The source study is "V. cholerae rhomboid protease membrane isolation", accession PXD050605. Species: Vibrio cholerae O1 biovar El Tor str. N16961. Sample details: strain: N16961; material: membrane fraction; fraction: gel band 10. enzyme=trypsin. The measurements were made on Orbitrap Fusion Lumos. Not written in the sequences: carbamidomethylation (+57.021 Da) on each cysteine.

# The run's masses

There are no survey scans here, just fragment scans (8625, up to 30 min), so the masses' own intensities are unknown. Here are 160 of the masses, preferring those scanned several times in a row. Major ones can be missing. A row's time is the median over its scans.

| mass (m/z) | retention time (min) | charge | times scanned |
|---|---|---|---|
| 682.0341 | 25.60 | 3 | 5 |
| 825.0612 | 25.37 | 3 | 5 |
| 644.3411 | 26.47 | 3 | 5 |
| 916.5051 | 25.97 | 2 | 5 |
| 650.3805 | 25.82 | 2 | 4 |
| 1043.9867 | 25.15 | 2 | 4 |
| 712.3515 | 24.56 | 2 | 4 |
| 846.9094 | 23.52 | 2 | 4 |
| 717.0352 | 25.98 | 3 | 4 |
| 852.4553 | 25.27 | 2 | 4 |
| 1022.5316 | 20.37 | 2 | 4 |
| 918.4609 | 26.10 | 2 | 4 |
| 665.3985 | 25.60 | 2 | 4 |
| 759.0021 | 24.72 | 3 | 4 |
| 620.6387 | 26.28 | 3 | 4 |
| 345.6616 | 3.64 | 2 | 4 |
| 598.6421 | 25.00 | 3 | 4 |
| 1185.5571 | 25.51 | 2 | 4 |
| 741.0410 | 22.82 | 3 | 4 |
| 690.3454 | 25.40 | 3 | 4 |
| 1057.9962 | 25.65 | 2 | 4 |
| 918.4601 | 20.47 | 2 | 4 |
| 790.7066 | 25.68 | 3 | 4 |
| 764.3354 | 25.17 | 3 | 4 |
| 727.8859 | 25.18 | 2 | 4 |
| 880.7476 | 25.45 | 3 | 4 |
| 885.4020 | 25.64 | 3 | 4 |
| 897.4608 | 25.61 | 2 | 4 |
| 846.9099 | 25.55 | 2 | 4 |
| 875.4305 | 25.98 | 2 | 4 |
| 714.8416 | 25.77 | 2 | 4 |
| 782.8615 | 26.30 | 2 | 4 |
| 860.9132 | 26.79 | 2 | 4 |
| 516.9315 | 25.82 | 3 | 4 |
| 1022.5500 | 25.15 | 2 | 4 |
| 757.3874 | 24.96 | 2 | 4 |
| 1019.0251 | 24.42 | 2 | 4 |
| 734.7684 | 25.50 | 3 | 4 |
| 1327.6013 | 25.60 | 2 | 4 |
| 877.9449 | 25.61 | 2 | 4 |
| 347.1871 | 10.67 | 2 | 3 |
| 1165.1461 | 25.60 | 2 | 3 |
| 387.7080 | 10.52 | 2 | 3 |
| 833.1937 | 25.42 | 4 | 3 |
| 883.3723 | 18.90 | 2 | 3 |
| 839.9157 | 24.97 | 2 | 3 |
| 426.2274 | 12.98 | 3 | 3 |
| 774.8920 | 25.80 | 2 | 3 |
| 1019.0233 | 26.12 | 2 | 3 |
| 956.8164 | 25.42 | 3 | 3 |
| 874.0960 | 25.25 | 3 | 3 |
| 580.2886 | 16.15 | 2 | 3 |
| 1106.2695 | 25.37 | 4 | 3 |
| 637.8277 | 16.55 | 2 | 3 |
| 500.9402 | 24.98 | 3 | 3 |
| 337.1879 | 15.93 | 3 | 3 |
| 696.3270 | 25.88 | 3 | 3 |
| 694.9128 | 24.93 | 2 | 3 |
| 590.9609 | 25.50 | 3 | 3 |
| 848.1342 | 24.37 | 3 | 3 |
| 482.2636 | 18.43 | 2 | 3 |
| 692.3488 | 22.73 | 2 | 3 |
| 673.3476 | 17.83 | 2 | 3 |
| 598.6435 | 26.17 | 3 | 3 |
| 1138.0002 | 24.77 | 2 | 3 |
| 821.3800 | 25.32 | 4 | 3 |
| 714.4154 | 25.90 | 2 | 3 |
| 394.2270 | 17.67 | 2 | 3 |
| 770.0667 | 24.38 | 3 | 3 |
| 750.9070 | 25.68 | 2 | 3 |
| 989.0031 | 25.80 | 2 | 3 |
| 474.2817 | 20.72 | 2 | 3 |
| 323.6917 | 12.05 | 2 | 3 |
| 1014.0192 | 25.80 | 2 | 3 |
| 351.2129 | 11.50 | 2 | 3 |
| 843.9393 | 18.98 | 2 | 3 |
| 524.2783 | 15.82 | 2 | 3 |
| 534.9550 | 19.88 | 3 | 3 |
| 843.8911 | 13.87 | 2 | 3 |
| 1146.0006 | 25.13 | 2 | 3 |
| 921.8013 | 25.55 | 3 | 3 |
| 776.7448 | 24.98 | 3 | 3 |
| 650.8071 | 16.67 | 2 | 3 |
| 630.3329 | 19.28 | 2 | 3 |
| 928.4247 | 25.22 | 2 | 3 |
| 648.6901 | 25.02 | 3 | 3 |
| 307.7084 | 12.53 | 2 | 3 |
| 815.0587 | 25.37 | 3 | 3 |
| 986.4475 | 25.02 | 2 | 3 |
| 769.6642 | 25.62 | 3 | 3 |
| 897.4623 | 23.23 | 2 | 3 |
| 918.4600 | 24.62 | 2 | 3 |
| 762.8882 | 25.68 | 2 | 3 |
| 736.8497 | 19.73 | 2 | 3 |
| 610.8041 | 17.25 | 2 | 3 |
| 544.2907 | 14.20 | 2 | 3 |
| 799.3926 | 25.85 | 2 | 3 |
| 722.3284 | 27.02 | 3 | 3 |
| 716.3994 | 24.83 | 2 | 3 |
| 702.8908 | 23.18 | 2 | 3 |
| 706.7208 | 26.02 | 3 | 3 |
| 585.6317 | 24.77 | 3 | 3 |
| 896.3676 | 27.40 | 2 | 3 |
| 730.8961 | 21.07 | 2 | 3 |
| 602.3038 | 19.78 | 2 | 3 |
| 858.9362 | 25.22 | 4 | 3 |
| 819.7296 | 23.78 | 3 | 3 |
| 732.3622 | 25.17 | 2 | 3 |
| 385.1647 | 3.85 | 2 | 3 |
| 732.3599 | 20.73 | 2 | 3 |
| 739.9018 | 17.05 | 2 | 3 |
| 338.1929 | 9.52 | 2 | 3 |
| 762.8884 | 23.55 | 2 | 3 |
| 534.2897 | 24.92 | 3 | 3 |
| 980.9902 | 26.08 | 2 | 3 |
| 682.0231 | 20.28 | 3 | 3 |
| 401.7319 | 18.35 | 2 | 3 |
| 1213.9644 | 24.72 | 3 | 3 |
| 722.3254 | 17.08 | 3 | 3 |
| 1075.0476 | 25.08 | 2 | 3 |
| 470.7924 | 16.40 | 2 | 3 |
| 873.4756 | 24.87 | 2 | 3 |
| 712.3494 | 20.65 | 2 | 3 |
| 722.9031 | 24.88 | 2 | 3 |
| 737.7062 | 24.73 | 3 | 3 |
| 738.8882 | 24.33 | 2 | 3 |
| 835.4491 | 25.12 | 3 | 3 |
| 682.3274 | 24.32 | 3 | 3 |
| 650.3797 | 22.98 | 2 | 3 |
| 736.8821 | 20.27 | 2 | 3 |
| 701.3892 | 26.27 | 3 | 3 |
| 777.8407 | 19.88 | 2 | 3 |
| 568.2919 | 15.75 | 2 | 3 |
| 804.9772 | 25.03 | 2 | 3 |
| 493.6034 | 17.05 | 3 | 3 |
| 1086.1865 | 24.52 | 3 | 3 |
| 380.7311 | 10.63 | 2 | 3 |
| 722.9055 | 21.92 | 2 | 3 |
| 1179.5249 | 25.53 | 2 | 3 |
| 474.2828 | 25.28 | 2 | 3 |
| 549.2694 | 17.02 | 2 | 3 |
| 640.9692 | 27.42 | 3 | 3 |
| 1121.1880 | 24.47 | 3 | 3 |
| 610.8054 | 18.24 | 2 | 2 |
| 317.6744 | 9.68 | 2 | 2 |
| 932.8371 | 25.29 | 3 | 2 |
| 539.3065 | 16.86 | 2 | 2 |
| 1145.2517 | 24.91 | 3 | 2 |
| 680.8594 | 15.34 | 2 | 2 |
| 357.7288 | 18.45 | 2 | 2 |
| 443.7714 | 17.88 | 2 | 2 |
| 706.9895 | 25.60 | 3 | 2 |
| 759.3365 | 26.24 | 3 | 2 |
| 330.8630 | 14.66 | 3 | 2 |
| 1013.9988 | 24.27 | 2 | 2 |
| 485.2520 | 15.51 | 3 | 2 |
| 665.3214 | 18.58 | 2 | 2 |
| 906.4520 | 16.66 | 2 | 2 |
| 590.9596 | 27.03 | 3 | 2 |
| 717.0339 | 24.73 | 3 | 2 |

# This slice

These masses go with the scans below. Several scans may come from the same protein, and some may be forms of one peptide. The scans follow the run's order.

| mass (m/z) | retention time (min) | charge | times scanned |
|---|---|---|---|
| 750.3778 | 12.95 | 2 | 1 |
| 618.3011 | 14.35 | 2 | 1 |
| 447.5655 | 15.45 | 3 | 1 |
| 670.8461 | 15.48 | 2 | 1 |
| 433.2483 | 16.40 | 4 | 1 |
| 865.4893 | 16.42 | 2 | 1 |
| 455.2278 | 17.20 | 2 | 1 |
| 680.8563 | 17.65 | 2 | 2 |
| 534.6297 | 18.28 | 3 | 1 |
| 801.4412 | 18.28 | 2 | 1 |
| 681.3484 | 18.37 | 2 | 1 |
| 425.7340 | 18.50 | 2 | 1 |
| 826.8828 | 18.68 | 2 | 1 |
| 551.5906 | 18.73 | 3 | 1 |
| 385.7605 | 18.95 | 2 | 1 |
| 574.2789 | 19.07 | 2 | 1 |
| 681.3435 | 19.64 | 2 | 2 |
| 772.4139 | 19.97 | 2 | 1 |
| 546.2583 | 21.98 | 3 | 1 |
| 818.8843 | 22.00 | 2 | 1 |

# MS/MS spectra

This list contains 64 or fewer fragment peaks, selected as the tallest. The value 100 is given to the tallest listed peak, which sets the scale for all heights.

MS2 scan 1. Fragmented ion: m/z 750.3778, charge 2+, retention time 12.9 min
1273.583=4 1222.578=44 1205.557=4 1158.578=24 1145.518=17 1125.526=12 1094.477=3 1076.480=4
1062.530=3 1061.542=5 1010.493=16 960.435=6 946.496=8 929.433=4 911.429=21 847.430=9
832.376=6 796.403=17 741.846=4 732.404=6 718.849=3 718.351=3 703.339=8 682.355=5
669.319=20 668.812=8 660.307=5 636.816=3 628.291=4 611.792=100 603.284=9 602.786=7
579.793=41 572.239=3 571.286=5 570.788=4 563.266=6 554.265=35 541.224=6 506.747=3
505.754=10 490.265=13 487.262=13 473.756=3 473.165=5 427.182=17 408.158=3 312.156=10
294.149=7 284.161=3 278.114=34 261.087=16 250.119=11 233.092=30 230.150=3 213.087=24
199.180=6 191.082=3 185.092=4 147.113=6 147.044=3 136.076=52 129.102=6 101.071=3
Assignments:
* 487.262 = y4
* 703.339 = y6 +SE
* 832.376 = y7 +E
* 960.435 = y8 +Q
* 1145.518 = y10 +GQ
* 1273.583 = y11 +Q
* 628.291 = y11-H2O 2+
* 199.180 = a2
* 101.071 = imm. Q
Call: LLQGQQESEPQSR (0.90)
From: Riboflavin synthase (VC_2270, Q9KPU2)
Looks chimeric with: YNPDVDNKPYM[+15.9949]K [z=2] - y1 147.113, b2 278.114, y2 294.149, y4 554.265, y5 682.355, y6 796.403, y7 911.429, y8 1010.493, y9 1125.526, y10 1222.578

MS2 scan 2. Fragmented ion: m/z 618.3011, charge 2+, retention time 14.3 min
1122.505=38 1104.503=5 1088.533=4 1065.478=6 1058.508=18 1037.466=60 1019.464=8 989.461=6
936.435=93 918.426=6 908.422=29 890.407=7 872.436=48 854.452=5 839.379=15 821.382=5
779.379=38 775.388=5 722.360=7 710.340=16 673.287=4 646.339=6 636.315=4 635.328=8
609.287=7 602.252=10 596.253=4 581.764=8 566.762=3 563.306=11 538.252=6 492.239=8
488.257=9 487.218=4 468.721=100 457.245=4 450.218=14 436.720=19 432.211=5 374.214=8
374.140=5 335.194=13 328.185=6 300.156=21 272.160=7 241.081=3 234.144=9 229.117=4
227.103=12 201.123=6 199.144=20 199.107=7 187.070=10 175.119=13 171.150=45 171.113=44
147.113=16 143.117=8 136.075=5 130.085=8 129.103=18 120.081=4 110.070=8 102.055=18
Assignments:
* 175.119 = y1 +R
* 374.214 = y4 +GAA
* 488.257 = y5 +N
* 635.328 = y6 +F
* 722.360 = y7 +S
* 779.379 = y8 +G
* 908.422 = y9 +E
* 1037.466 = y10 +E
* 199.144 = b2 +VV
* 328.185 = b3 +E
* 890.407 = y9-H2O
* 1019.464 = y10-H2O
* 171.150 = a2
* 102.055 = imm. E
* 120.081 = imm. F
Call: VVEEGSFNGAAR (0.90)
From: Transcriptional regulator, LysR family (VC_A0082, Q9KN83)

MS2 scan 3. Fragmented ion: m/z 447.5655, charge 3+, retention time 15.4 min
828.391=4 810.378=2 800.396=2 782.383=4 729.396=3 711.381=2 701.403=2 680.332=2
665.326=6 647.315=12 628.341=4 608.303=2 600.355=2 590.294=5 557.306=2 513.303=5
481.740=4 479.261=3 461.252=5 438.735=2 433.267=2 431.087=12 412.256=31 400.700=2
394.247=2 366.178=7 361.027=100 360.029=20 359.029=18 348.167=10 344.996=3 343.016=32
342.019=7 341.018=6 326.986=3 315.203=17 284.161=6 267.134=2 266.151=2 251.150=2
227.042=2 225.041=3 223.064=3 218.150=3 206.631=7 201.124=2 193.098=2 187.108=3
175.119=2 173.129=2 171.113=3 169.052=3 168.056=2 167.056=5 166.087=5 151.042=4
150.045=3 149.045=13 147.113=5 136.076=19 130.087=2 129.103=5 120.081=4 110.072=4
Assignments:
* 147.113 = y1 +K
* 218.150 = y2 +A
* 315.203 = y3 +P
* 412.256 = y4 +P
* 206.631 = y4 2+
* 513.303 = y5 +T
* 366.178 = b3 +EVH
* 479.261 = b4 +I
* 608.303 = b5 +E
* 665.326 = b6 +G
* 828.391 = b7 +Y
* 129.103 = y1-H2O
* 130.087 = y1-NH3
* 394.247 = y4-H2O
* 348.167 = b3-H2O
* 461.252 = b4-H2O
* 590.294 = b5-H2O
* 647.315 = b6-H2O
* 810.378 = b7-H2O
* 201.124 = a2
* 800.396 = a7
* 266.151 = internal-PPA
* 110.072 = imm. H
* 136.076 = imm. Y
Call: EVHIEGYTPPAK (0.99)
From: Probable Fe(2+)-trafficking protein (VC_0451, Q9KUR4)

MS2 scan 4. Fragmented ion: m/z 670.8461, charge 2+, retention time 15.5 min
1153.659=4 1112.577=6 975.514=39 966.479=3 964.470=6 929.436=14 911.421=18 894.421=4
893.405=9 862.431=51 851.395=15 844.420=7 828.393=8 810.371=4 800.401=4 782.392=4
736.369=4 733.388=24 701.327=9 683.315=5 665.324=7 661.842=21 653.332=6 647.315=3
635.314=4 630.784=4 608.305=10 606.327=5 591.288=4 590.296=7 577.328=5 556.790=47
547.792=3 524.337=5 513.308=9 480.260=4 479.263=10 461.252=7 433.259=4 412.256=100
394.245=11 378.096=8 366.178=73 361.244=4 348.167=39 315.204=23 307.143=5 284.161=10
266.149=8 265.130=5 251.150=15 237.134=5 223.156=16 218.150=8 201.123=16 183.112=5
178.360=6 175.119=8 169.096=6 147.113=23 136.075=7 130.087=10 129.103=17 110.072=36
The same neutral mass as scan 3, in a different charge state and at about the same time. The peaks in common include scan 3's b5, b6, b7, y1, y2, y3, y4 and y5.
Assignments:
* 147.113 = y1 +K
* 218.150 = y2 +A
* 315.204 = y3 +P
* 412.256 = y4 +P
* 513.308 = y5 +T
* 733.388 = y7 +GY
* 862.431 = y8 +E
* 975.514 = y9 +I
* 1112.577 = y10 +H
* 556.790 = y10 2+
* 606.327 = y11 2+ +V
* 366.178 = b3 +EVH
* 479.263 = b4 +I
* 608.305 = b5 +E
* 665.324 = b6 +G
* 828.393 = b7 +Y
* 929.436 = b8 +T
* 129.103 = y1-H2O
* 130.087 = y1-NH3
* 394.245 = y4-H2O
* 844.420 = y8-H2O
* 348.167 = b3-H2O
* 461.252 = b4-H2O
* 590.296 = b5-H2O
* 647.315 = b6-H2O
* 810.371 = b7-H2O
* 911.421 = b8-H2O
* 201.123 = a2
* 661.842 = parent-H2O 2+
* 169.096 = internal-PA
* 223.156 = internal-HI-CO
* 237.134 = internal-VH
* 251.150 = internal-HI
* 266.149 = internal-PPA
* 110.072 = imm. H
* 136.075 = imm. Y
Call: EVHIEGYTPPAK (0.99)
From: Probable Fe(2+)-trafficking protein (VC_0451, Q9KUR4)

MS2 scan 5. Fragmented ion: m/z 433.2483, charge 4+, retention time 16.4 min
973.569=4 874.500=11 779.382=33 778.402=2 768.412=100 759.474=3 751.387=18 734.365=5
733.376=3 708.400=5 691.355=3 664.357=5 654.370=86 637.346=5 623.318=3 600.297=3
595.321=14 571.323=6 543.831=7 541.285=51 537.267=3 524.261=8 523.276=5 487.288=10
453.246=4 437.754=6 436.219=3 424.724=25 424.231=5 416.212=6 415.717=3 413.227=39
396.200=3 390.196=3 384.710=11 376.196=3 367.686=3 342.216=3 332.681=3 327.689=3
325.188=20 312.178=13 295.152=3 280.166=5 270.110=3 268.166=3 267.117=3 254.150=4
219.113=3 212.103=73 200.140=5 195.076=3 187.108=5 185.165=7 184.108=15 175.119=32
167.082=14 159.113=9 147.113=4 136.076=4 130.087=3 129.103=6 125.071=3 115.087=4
Assignments:
* 147.113 = y1 +K
* 759.474 = y6
* 874.500 = y7 +D
* 437.754 = y7 2+
* 973.569 = y8 +V
* 487.288 = y8 2+
* 543.831 = y9 2+ +L
* 187.108 = b2 +VS
* 129.103 = y1-H2O
* 130.087 = y1-NH3
* 268.166 = b3-H2O
* 159.113 = a2
Call: VSVADTALVDQDKLKK (0.90)
From: PTS system glucose-specific EIICB component (VC_2013, Q9KQI5)

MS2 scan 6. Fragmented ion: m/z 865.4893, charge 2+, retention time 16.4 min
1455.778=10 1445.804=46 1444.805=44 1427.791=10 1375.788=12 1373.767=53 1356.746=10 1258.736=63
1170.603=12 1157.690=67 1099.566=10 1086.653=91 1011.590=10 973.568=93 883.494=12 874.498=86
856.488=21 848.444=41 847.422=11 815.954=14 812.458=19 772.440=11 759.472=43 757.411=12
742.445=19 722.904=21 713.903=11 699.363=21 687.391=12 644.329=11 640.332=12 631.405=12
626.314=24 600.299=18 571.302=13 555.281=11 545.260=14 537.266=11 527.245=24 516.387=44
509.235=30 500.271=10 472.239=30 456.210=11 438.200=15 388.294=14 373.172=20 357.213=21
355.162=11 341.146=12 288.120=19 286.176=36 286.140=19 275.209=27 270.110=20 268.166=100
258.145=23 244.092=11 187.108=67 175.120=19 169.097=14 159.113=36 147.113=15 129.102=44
The same neutral mass as scan 5, at another charge and at about the same time. Shared peaks include that scan's b2, y1, y6, y7 and y8.
Assignments:
* 147.113 = y1 +K
* 275.209 = y2 +K
* 388.294 = y3 +L
* 516.387 = y4 +K
* 759.472 = y6 +QD
* 874.498 = y7 +D
* 973.568 = y8 +V
* 1086.653 = y9 +L
* 1157.690 = y10 +A
* 1258.736 = y11 +T
* 1373.767 = y12 +D
* 687.391 = y12 2+
* 1444.805 = y13 +A
* 722.904 = y13 2+
* 772.440 = y14 2+ +V
* 815.954 = y15 2+ +S
* 187.108 = b2 +VS
* 286.176 = b3 +V
* 357.213 = b4 +A
* 472.239 = b5 +D
* 644.329 = b7 +TA
* 757.411 = b8 +L
* 856.488 = b9 +V
* 1099.566 = b11 +DQ
* 1455.778 = b14 +DKL
* 129.102 = y1-H2O
* 742.445 = y6-NH3
* 1356.746 = y12-NH3
* 1427.791 = y13-NH3
* 713.903 = y13-H2O 2+
* 169.097 = b2-H2O
* 268.166 = b3-H2O
* 555.281 = b6-H2O
* 626.314 = b7-H2O
* 159.113 = a2
* 244.092 = internal-DQ
* 258.145 = internal-SVA
* 270.110 = internal-ADT-H2O
* 286.140 = internal-VAD
* 288.120 = internal-ADT
* 373.172 = internal-SVAD
* 1445.804 = y13 isotope
Call: VSVADTALVDQDKLKK (0.99)
From: PTS system glucose-specific EIICB component (VC_2013, Q9KQI5)

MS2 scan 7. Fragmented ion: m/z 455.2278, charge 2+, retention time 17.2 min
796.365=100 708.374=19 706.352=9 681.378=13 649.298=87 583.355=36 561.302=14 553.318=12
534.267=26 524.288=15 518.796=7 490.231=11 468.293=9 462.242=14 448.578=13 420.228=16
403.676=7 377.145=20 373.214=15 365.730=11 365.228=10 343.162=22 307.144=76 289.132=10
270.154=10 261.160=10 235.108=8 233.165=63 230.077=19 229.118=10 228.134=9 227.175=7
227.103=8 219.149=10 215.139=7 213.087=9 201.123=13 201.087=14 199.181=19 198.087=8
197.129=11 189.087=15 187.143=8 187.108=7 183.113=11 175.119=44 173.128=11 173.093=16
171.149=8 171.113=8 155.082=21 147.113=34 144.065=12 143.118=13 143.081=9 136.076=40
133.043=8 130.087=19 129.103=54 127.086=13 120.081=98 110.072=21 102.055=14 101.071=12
Assignments:
* 147.113 = y1 +K
* 307.144 = y2 +C
* 420.228 = y3 +I
* 534.267 = y4 +N
* 649.298 = y5 +D
* 796.365 = y6 +F
* 261.160 = b2 +IF
* 490.231 = b4 +DN
* 129.103 = y1-H2O
* 130.087 = y1-NH3
* 289.132 = y2-H2O
* 233.165 = a2
* 228.134 = internal-NI
* 230.077 = internal-DN
* 343.162 = internal-DNI
* 377.145 = internal-FDN
* 120.081 = imm. F
* 133.043 = imm. C(cam)
Call: IFDNICK (0.99)
From: Probable Fe(2+)-trafficking protein (VC_0451, Q9KUR4)

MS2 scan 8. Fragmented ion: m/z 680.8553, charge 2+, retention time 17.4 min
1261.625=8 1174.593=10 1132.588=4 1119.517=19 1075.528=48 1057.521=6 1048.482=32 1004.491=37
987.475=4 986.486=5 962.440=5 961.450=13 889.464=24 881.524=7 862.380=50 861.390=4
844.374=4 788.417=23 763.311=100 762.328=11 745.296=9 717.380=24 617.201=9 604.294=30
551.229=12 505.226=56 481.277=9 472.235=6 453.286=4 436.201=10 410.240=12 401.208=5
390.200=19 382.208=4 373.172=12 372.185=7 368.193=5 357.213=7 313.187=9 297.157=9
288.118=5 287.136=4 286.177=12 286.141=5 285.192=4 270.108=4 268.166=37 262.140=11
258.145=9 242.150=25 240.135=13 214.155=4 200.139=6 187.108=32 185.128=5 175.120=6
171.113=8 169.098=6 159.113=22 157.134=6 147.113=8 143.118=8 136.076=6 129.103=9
Relative to scan 6, this peptide measures about 369.27 Da lighter. Recurring here: that scan's b2, b3, b4 and y1. Shifted by that mass: scan 6's y6 to 390.200 (y3 here), y7 to 505.226 (y4 here), y8 to 604.294 (y5 here), y9 to 717.380 (y6 here), y10 to 788.417 (y7 here).
Assignments:
* 147.113 = y1 +K
* 262.140 = y2 +D
* 390.200 = y3 +Q
* 505.226 = y4 +D
* 604.294 = y5 +V
* 717.380 = y6 +L
* 788.417 = y7 +A
* 889.464 = y8 +T
* 1004.491 = y9 +D
* 1075.528 = y10 +A
* 1174.593 = y11 +V
* 1261.625 = y12 +S
* 187.108 = b2 +VS
* 286.177 = b3 +V
* 357.213 = b4 +A
* 129.103 = y1-H2O
* 372.185 = y3-H2O
* 373.172 = y3-NH3
* 986.486 = y9-H2O
* 1057.521 = y10-H2O
* 169.098 = b2-H2O
* 268.166 = b3-H2O
* 159.113 = a2
* 143.118 = internal-VA-CO
* 157.134 = internal-AL-CO
* 171.113 = internal-VA
* 185.128 = internal-AL
* 240.135 = internal-SVA-H2O
* 258.145 = internal-SVA
* 270.108 = internal-ADT-H2O
* 286.141 = internal-VAD
* 288.118 = internal-ADT
Call: VSVADTALVDQDK (0.90)
From: PTS system glucose-specific EIICB component (VC_2013, Q9KQI5)
Looks chimeric with: AGIASVVPNDSSDK [z=2] - b3 242.150, b4 313.187, y4 436.201, y5 551.229, y7 762.328, y8 861.390

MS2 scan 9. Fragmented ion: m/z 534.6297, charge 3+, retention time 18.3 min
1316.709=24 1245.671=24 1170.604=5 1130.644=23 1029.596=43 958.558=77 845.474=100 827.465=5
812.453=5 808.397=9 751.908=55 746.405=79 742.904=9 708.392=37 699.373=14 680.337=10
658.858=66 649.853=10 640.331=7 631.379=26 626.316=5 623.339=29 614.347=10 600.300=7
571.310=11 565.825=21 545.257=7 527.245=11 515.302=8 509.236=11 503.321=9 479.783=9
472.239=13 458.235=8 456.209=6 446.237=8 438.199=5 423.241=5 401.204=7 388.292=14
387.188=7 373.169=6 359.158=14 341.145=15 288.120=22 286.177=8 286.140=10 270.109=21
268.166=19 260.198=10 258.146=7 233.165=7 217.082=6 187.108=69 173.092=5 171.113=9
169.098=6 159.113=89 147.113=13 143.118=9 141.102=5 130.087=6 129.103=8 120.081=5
Against scan 6, this peptide measures about 128.10 Da lighter. The peaks in common include scan 6's b2, b3, b5 and y1. Shifted by that mass: scan 6's y3 to 260.198 (y2 here), y4 to 388.292 (y3 here), y6 to 631.379 (y5 here), y7 to 746.405 (y6 here), y8 to 845.474 (y7 here).
Assignments:
* 147.113 = y1 +K
* 260.198 = y2 +L
* 388.292 = y3 +K
* 503.321 = y4 +D
* 631.379 = y5 +Q
* 746.405 = y6 +D
* 845.474 = y7 +V
* 423.241 = y7 2+
* 958.558 = y8 +L
* 479.783 = y8 2+
* 1029.596 = y9 +A
* 515.302 = y9 2+
* 1130.644 = y10 +T
* 565.825 = y10 2+
* 1245.671 = y11 +D
* 623.339 = y11 2+
* 1316.709 = y12 +A
* 658.858 = y12 2+
* 708.392 = y13 2+ +V
* 751.908 = y14 2+ +S
* 187.108 = b2 +VS
* 286.177 = b3 +V
* 472.239 = b5 +AD
* 129.103 = y1-H2O
* 130.087 = y1-NH3
* 614.347 = y5-NH3
* 827.465 = y7-H2O
* 649.853 = y12-H2O 2+
* 742.904 = y14-H2O 2+
* 169.098 = b2-H2O
* 268.166 = b3-H2O
* 626.316 = b7-H2O
* 159.113 = a2
* 143.118 = internal-VA-CO
* 171.113 = internal-VA
* 173.092 = internal-TA
* 217.082 = internal-DT
* 258.146 = internal-SVA
* 270.109 = internal-ADT-H2O
* 286.140 = internal-VAD
* 288.120 = internal-ADT
* 359.158 = internal-ADTA
* 387.188 = internal-VADT
* 401.204 = internal-DTAL
Call: VSVADTALVDQDKLK (0.99)
From: PTS system glucose-specific EIICB component (VC_2013, Q9KQI5)

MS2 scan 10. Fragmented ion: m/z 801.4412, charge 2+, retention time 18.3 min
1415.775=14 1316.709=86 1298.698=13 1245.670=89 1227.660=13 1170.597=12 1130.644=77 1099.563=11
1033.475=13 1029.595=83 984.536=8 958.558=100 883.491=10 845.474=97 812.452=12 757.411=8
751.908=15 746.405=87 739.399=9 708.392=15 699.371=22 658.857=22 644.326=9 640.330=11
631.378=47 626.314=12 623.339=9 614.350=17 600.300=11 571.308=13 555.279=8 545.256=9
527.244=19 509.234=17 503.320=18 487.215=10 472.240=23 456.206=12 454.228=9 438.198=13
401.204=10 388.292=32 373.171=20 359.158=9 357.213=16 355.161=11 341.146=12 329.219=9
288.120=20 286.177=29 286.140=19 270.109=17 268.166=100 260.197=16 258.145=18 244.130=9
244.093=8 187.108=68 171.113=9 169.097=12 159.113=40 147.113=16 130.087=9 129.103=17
The same neutral mass as scan 9, at another charge and at about the same time. Shared peaks include scan 9's y9, y10, y11, y11 2+, y12, y12 2+, y13 2+ and y14 2+.
Assignments:
* 147.113 = y1 +K
* 260.197 = y2 +L
* 388.292 = y3 +K
* 503.320 = y4 +D
* 631.378 = y5 +Q
* 746.405 = y6 +D
* 845.474 = y7 +V
* 958.558 = y8 +L
* 1029.595 = y9 +A
* 1130.644 = y10 +T
* 1245.670 = y11 +D
* 623.339 = y11 2+
* 1316.709 = y12 +A
* 658.857 = y12 2+
* 1415.775 = y13 +V
* 708.392 = y13 2+
* 751.908 = y14 2+ +S
* 187.108 = b2 +VS
* 286.177 = b3 +V
* 357.213 = b4 +A
* 472.240 = b5 +D
* 644.326 = b7 +TA
* 757.411 = b8 +L
* 1099.563 = b11 +VDQ
* 129.103 = y1-H2O
* 130.087 = y1-NH3
* 614.350 = y5-NH3
* 1227.660 = y11-H2O
* 1298.698 = y12-H2O
* 169.097 = b2-H2O
* 268.166 = b3-H2O
* 454.228 = b5-H2O
* 555.279 = b6-H2O
* 626.314 = b7-H2O
* 739.399 = b8-H2O
* 159.113 = a2
* 329.219 = a4
* 171.113 = internal-VA
* 244.093 = internal-DQ
* 244.130 = internal-DK
* 258.145 = internal-SVA
* 270.109 = internal-ADT-H2O
* 286.140 = internal-VAD
* 288.120 = internal-ADT
* 359.158 = internal-ADTA
* 373.171 = internal-SVAD
* 401.204 = internal-DTAL
* 487.215 = internal-DQDK
Call: VSVADTALVDQDKLK (0.99)
From: PTS system glucose-specific EIICB component (VC_2013, Q9KQI5)

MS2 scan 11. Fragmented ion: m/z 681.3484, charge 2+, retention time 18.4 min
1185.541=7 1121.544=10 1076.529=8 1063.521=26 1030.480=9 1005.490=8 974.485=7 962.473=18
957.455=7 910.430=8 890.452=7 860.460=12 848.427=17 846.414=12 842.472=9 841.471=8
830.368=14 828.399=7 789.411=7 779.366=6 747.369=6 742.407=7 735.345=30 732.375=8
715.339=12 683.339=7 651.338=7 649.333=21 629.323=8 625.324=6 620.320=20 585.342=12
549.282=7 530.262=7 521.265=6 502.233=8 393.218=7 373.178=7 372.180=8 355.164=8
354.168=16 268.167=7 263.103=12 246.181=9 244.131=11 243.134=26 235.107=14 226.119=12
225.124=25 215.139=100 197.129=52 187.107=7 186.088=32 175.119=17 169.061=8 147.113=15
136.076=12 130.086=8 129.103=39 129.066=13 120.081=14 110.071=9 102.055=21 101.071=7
Assignments:
* 175.119 = y1 +R
* 549.282 = y4 +CIT
* 620.320 = y5 +A
* 735.345 = y6 +D
* 848.427 = y7 +L
* 962.473 = y8 +N
* 1063.521 = y9 +T
* 186.088 = b2 +AN
* 169.061 = b2-NH3
Call: ANITNLDACITR (0.99)
From: PTS system glucose-specific EIICB component (VC_2013, Q9KQI5)

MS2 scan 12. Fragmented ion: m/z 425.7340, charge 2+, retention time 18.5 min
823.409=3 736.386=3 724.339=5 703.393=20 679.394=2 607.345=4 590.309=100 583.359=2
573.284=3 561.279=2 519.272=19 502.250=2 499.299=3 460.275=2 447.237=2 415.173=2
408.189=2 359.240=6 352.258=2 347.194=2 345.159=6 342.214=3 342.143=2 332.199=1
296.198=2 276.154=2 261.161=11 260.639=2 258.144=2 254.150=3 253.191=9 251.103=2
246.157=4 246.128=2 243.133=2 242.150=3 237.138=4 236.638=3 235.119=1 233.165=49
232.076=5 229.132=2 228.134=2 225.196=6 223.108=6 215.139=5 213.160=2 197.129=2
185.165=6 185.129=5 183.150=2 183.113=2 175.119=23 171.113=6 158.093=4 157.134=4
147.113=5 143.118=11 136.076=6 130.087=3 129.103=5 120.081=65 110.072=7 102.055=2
Assignments:
* 175.119 = y1 +R
* 246.157 = y2 +A
* 359.240 = y3 +L
* 519.272 = y4 +C
* 590.309 = y5 +A
* 703.393 = y6 +L
* 261.161 = b2 +FL
* 332.199 = b3 +A
* 158.093 = y1-NH3
* 229.132 = y2-NH3
* 342.214 = y3-NH3
* 502.250 = y4-NH3
* 573.284 = y5-NH3
* 233.165 = a2
* 157.134 = internal-LA-CO
* 185.129 = internal-LA
* 232.076 = internal-AC
* 345.159 = internal-LAC
* 120.081 = imm. F
Call: FLACLAR (0.99)
From: Cyclic nucleotide binding protein (VC_1291, Q9KSG5)
Looks chimeric with: VLAVAVYNHYK [z=3] - y1 147.113, b2 213.160, y3 447.237, y4 561.279, y5 724.339, y6 823.409

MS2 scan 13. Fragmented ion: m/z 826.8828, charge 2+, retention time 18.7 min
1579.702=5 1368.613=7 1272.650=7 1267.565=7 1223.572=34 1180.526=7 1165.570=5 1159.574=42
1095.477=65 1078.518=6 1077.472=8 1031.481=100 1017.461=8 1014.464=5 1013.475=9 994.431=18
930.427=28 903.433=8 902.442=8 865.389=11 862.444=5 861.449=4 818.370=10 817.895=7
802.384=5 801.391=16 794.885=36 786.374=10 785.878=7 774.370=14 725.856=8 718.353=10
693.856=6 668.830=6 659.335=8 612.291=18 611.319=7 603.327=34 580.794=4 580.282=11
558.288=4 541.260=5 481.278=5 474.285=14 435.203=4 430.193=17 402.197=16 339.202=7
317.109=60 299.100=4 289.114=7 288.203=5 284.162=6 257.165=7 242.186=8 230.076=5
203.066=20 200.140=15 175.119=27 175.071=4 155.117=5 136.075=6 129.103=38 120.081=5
Assignments:
* 175.119 = y1 +R
* 288.203 = y2 +I
* 474.285 = y3 +W
* 603.327 = y4 +E
* 718.353 = y5 +D
* 865.389 = y6 +M[+15.9949]
* 994.431 = y7 +E
* 1095.477 = y8 +T
* 1223.572 = y9 +K
* 612.291 = y9 2+
* 668.830 = y10 2+ +L
* 725.856 = y11 2+ +N
* 203.066 = b2 +SD
* 317.109 = b3 +N
* 430.193 = b4 +L
* 558.288 = b5 +K
* 659.335 = b6 +T
* 801.391 = y6-CH4SO
* 930.427 = y7-CH4SO
* 1031.481 = y8-CH4SO
* 1077.472 = y8-H2O
* 1159.574 = y9-CH4SO
* 1272.650 = y10-CH4SO
* 693.856 = y11-CH4SO 2+
* 299.100 = b3-H2O
* 541.260 = b5-NH3
* 175.071 = a2
* 289.114 = a3
* 402.197 = a4
* 794.885 = parent-CH4SO 2+
* 818.370 = parent-NH3 2+
* 230.076 = internal-DN
* 242.186 = internal-LK
Call: SDNLKTEM[+15.9949]DEWIR (0.99)
From: PTS system glucose-specific EIICB component (VC_2013, Q9KQI5)

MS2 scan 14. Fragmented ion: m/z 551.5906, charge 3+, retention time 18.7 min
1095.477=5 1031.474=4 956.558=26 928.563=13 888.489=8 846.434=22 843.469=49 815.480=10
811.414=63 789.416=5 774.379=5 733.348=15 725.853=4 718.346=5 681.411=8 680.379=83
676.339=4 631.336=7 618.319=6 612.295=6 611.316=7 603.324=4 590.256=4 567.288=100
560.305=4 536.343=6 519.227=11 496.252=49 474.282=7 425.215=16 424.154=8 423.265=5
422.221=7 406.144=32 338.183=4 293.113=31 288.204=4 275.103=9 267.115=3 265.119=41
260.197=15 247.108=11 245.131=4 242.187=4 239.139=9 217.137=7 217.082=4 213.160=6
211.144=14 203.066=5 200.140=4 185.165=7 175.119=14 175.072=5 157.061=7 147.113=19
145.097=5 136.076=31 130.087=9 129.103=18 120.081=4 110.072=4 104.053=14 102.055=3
Same neutral mass as scan 13, in a different charge state and at about the same time. The peaks in common include that scan's y1, y2, y3, y4, y5, y8, y9 2+ and y11 2+.
Assignments:
* 175.119 = y1 +R
* 288.204 = y2 +I
* 474.282 = y3 +W
* 603.324 = y4 +E
* 718.346 = y5 +D
* 1095.477 = y8 +TEM[+15.9949]
* 612.295 = y9 2+ +K
* 725.853 = y11 2+ +NL
* 203.066 = b2 +SD
* 1031.474 = y8-CH4SO
* 175.072 = a2
* 102.055 = imm. E
* 104.053 = imm. M
Call: SDNLKTEM[+15.9949]DEWIR (0.90)
From: PTS system glucose-specific EIICB component (VC_2013, Q9KQI5)

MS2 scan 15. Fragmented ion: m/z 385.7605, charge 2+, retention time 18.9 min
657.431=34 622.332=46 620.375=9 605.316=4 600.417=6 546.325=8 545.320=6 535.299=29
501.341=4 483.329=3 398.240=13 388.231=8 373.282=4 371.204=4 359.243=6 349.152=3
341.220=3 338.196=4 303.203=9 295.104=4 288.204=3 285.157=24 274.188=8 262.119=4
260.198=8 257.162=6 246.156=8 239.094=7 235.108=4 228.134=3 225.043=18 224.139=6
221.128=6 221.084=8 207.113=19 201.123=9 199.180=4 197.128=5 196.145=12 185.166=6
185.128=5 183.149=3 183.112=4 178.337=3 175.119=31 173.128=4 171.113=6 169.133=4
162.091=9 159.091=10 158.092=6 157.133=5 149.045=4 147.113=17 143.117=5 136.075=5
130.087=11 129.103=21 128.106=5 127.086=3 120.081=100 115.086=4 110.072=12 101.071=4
Assignments:
* 147.113 = y1 +K
* 260.198 = y2 +L
* 373.282 = y3 +L
* 501.341 = y4 +Q
* 657.431 = y6 +GV
* 171.113 = b2 +IG
* 398.240 = b4 +VQ
* 129.103 = y1-H2O
* 130.087 = y1-NH3
* 483.329 = y4-H2O
* 143.117 = a2
* 101.071 = imm. Q
Call: IGVQLLK (0.90)
From: Transcriptional regulator, LysR family (VC_A0082, Q9KN83)

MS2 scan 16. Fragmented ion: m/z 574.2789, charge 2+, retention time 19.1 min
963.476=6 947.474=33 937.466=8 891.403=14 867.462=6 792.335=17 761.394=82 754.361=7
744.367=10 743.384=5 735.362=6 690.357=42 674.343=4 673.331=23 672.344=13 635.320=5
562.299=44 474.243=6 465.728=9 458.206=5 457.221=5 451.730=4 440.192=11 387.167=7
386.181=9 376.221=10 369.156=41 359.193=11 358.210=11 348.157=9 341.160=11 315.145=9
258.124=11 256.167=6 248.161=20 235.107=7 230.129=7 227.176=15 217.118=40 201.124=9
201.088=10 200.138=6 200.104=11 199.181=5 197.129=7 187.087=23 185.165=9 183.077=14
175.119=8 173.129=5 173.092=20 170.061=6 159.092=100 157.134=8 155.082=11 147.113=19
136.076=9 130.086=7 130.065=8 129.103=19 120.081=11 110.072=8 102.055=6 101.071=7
Assignments:
* 147.113 = y1 +K
* 248.161 = y2 +T
* 376.221 = y3 +Q
* 562.299 = y4 +W
* 690.357 = y5 +Q
* 761.394 = y6 +A
* 947.474 = y7 +W
* 474.243 = y7 2+
* 201.088 = b2 +EA
* 387.167 = b3 +W
* 458.206 = b4 +A
* 129.103 = y1-H2O
* 130.086 = y1-NH3
* 358.210 = y3-H2O
* 359.193 = y3-NH3
* 672.344 = y5-H2O
* 673.331 = y5-NH3
* 743.384 = y6-H2O
* 744.367 = y6-NH3
* 465.728 = y7-NH3 2+
* 183.077 = b2-H2O
* 369.156 = b3-H2O
* 440.192 = b4-H2O
* 102.055 = a1
* 173.092 = a2
* 200.104 = internal-AQ
* 230.129 = internal-AW-CO
* 258.124 = internal-AW
* 315.145 = internal-QW
* 386.181 = internal-WAQ
* 457.221 = internal-AWAQ
* 101.071 = imm. Q
* 159.092 = imm. W
Call: EAWAQWQTK (0.99)
From: Probable Fe(2+)-trafficking protein (VC_0451, Q9KUR4)

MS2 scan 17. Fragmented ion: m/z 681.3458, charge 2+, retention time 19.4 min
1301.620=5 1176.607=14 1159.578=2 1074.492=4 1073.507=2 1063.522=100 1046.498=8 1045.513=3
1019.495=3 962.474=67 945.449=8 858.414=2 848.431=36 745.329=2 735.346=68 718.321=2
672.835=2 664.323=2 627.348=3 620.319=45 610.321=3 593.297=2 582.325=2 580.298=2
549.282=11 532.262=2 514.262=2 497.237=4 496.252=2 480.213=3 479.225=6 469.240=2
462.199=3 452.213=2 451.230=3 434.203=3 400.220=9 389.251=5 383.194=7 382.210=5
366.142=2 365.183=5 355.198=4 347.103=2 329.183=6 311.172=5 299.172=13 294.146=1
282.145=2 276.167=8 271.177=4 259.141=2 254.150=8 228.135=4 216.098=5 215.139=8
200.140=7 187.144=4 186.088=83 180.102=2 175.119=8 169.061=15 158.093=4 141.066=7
The same precursor as scan 11. The peaks in common include that scan's b2, y1, y4, y5, y6, y7, y8 and y9.
Assignments:
* 175.119 = y1 +R
* 276.167 = y2 +T
* 389.251 = y3 +I
* 549.282 = y4 +C
* 620.319 = y5 +A
* 735.346 = y6 +D
* 848.431 = y7 +L
* 962.474 = y8 +N
* 1063.522 = y9 +T
* 532.262 = y9 2+
* 1176.607 = y10 +I
* 186.088 = b2 +AN
* 299.172 = b3 +I
* 400.220 = b4 +T
* 514.262 = b5 +N
* 627.348 = b6 +L
* 259.141 = y2-NH3
* 718.321 = y6-NH3
* 945.449 = y8-NH3
* 1045.513 = y9-H2O
* 1046.498 = y9-NH3
* 1159.578 = y10-NH3
* 580.298 = y10-NH3 2+
* 169.061 = b2-NH3
* 282.145 = b3-NH3
* 382.210 = b4-H2O
* 383.194 = b4-NH3
* 496.252 = b5-H2O
* 497.237 = b5-NH3
* 610.321 = b6-NH3
* 158.093 = a2
* 271.177 = a3
* 672.835 = parent-NH3 2+
* 187.144 = internal-IT-CO
* 200.140 = internal-NI-CO
* 215.139 = internal-IT
* 216.098 = internal-TN
* 228.135 = internal-NI
* 311.172 = internal-NIT-H2O
* 329.183 = internal-NIT
* 347.103 = internal-DAC
Call: ANITNLDACITR (0.99)
From: PTS system glucose-specific EIICB component (VC_2013, Q9KQI5)

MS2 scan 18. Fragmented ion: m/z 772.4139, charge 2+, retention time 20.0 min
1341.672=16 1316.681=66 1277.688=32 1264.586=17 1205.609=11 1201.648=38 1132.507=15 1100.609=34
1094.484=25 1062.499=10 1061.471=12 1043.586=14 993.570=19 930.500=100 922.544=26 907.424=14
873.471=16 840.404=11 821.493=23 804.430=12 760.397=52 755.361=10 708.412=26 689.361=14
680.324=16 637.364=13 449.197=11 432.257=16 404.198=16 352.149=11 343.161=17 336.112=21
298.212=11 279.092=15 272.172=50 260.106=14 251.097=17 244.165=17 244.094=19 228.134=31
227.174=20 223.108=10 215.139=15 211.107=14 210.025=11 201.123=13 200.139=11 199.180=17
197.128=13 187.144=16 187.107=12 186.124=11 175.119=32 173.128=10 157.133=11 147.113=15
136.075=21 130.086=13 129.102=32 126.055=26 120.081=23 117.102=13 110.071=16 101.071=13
Assignments:
* 175.119 = y1 +R
* 432.257 = y4 +SLG
* 689.361 = y6 +QE
* 760.397 = y7 +A
* 873.471 = y8 +I
* 930.500 = y9 +G
* 1043.586 = y10 +I
* 1100.609 = y11 +G
* 1201.648 = y12 +T
* 1316.681 = y13 +D
* 228.134 = b2 +VQ
* 343.161 = b3 +D
* 211.107 = b2-NH3
* 200.139 = a2
* 101.071 = imm. Q
Call: VQDTGIGIAQESLGR (0.90)
From: histidine kinase (VC_1831, Q9KR16)

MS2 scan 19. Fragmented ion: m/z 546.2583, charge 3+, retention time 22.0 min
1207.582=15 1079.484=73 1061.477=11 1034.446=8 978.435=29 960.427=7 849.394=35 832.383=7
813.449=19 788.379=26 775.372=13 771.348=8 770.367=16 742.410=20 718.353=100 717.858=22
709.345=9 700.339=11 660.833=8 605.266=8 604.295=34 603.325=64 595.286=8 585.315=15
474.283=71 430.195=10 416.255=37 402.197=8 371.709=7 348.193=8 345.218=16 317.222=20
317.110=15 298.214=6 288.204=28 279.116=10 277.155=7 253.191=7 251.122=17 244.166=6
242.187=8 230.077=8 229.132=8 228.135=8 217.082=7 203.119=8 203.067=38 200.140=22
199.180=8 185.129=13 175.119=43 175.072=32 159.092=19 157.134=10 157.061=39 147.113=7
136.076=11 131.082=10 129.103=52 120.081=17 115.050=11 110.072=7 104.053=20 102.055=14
Against scan 14, this peptide measures about 16.00 Da lighter. Recurring here: that scan's b2, y1, y2, y3, y4 and y5. Moved by the same mass, divided by the ion's charge: scan 14's y8 to 1079.484, y9 2+ to 604.295, y11 2+ to 717.858.
Assignments:
* 175.119 = y1 +R
* 288.204 = y2 +I
* 474.283 = y3 +W
* 603.325 = y4 +E
* 718.353 = y5 +D
* 849.394 = y6 +M
* 978.435 = y7 +E
* 1079.484 = y8 +T
* 1207.582 = y9 +K
* 604.295 = y9 2+
* 660.833 = y10 2+ +L
* 717.858 = y11 2+ +N
* 775.372 = y12 2+ +D
* 203.067 = b2 +SD
* 317.110 = b3 +N
* 430.195 = b4 +L
* 788.379 = b7 +KTE
* 1034.446 = b9 +MD
* 229.132 = y3-NH3 2+
* 585.315 = y4-H2O
* 700.339 = y5-H2O
* 960.427 = y7-H2O
* 1061.477 = y8-H2O
* 595.286 = y9-H2O 2+
* 709.345 = y11-NH3 2+
* 770.367 = b7-H2O
* 771.348 = b7-NH3
* 175.072 = a2
* 402.197 = a4
* 200.140 = internal-NL-CO
* 228.135 = internal-NL
* 230.077 = internal-DN
* 242.187 = internal-LK
* 102.055 = imm. E
* 104.053 = imm. M
* 159.092 = imm. W
Call: SDNLKTEMDEWIR (0.99)
From: PTS system glucose-specific EIICB component (VC_2013, Q9KQI5)

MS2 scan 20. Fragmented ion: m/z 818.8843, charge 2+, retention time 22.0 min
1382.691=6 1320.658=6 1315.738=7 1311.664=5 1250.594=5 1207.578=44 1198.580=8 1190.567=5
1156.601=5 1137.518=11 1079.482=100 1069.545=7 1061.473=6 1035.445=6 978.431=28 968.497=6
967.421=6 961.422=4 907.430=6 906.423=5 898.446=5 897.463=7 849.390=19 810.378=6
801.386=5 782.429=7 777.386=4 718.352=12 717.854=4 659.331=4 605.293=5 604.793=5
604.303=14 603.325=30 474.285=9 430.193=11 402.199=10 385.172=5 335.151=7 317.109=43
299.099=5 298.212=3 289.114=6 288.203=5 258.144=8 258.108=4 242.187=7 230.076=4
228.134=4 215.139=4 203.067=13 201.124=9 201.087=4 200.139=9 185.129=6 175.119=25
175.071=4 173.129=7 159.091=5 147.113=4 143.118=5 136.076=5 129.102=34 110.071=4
The same neutral mass as scan 19, in a different charge state and at about the same time. Recurring here: scan 19's y3, y4, y5, y6, y7, y8, y9 and y11 2+.
Assignments:
* 175.119 = y1 +R
* 288.203 = y2 +I
* 474.285 = y3 +W
* 603.325 = y4 +E
* 718.352 = y5 +D
* 849.390 = y6 +M
* 978.431 = y7 +E
* 1079.482 = y8 +T
* 1207.578 = y9 +K
* 1320.658 = y10 +L
* 717.854 = y11 2+ +N
* 203.067 = b2 +SD
* 317.109 = b3 +N
* 430.193 = b4 +L
* 659.331 = b6 +KT
* 1061.473 = y8-H2O
* 299.099 = b3-H2O
* 175.071 = a2
* 289.114 = a3
* 402.199 = a4
* 810.378 = parent-NH3 2+
* 200.139 = internal-NL-CO
* 228.134 = internal-NL
* 230.076 = internal-DN
* 242.187 = internal-LK
* 159.091 = imm. W
Call: SDNLKTEMDEWIR (0.99)
From: PTS system glucose-specific EIICB component (VC_2013, Q9KQI5)

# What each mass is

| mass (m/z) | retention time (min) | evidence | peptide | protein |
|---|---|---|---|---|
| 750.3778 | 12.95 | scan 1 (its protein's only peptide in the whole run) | LLQGQQESEPQSR | Riboflavin synthase (Q9KPU2) (rests on one peptide) |
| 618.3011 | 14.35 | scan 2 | VVEEGSFNGAAR | Transcriptional regulator, LysR family (Q9KN83) |
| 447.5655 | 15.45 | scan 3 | EVHIEGYTPPAK | VC_0451 |
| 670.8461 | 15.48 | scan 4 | EVHIEGYTPPAK | VC_0451 |
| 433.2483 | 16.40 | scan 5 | VSVADTALVDQDKLKK | PTS system glucose-specific EIICB component (Q9KQI5) |
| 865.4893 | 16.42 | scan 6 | VSVADTALVDQDKLKK | PTS system glucose-specific EIICB component (Q9KQI5) |
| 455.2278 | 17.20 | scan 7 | IFDNICK | VC_0451 |
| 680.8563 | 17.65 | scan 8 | VSVADTALVDQDK | PTS system glucose-specific EIICB component (Q9KQI5) |
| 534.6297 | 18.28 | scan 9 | VSVADTALVDQDKLK | PTS system glucose-specific EIICB component (Q9KQI5) |
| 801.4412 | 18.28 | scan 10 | VSVADTALVDQDKLK | PTS system glucose-specific EIICB component (Q9KQI5) |
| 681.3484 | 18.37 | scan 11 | ANITNLDACITR | PTS system glucose-specific EIICB component (Q9KQI5) |
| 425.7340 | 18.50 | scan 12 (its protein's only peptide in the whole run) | FLACLAR | Cyclic nucleotide binding protein (Q9KSG5) (rests on one peptide) |
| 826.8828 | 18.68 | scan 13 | SDNLKTEM[+15.9949]DEWIR | PTS system glucose-specific EIICB component (Q9KQI5) |
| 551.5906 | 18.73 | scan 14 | SDNLKTEM[+15.9949]DEWIR | PTS system glucose-specific EIICB component (Q9KQI5) |
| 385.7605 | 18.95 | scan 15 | IGVQLLK | Transcriptional regulator, LysR family (Q9KN83) |
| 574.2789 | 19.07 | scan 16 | EAWAQWQTK | VC_0451 |
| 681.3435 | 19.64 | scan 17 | ANITNLDACITR | PTS system glucose-specific EIICB component (Q9KQI5) |
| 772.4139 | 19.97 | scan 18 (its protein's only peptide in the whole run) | VQDTGIGIAQESLGR | histidine kinase (Q9KR16) (rests on one peptide) |
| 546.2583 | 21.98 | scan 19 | SDNLKTEMDEWIR | PTS system glucose-specific EIICB component (Q9KQI5) |
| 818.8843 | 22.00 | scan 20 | SDNLKTEMDEWIR | PTS system glucose-specific EIICB component (Q9KQI5) |

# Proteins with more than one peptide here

- Scans 2 and 15: 2 peptides of Transcriptional regulator, LysR family (VC_A0082, Q9KN83). These scans cover residues 13-24 and 44-50 of its 295 residues.
- Scans 3, 4, 7 and 16: 3 peptides of Probable Fe(2+)-trafficking protein (VC_0451, Q9KUR4). These scans cover residues 30-45 and 79-90 of its 90 residues.
- Scans 5, 6, 8, 9, 10, 11, 13, 14, 17, 19 and 20: 5 peptides of PTS system glucose-specific EIICB component (VC_2013, Q9KQI5). These scans cover residues 435-446, 449-464 and 485-497 of its 500 residues.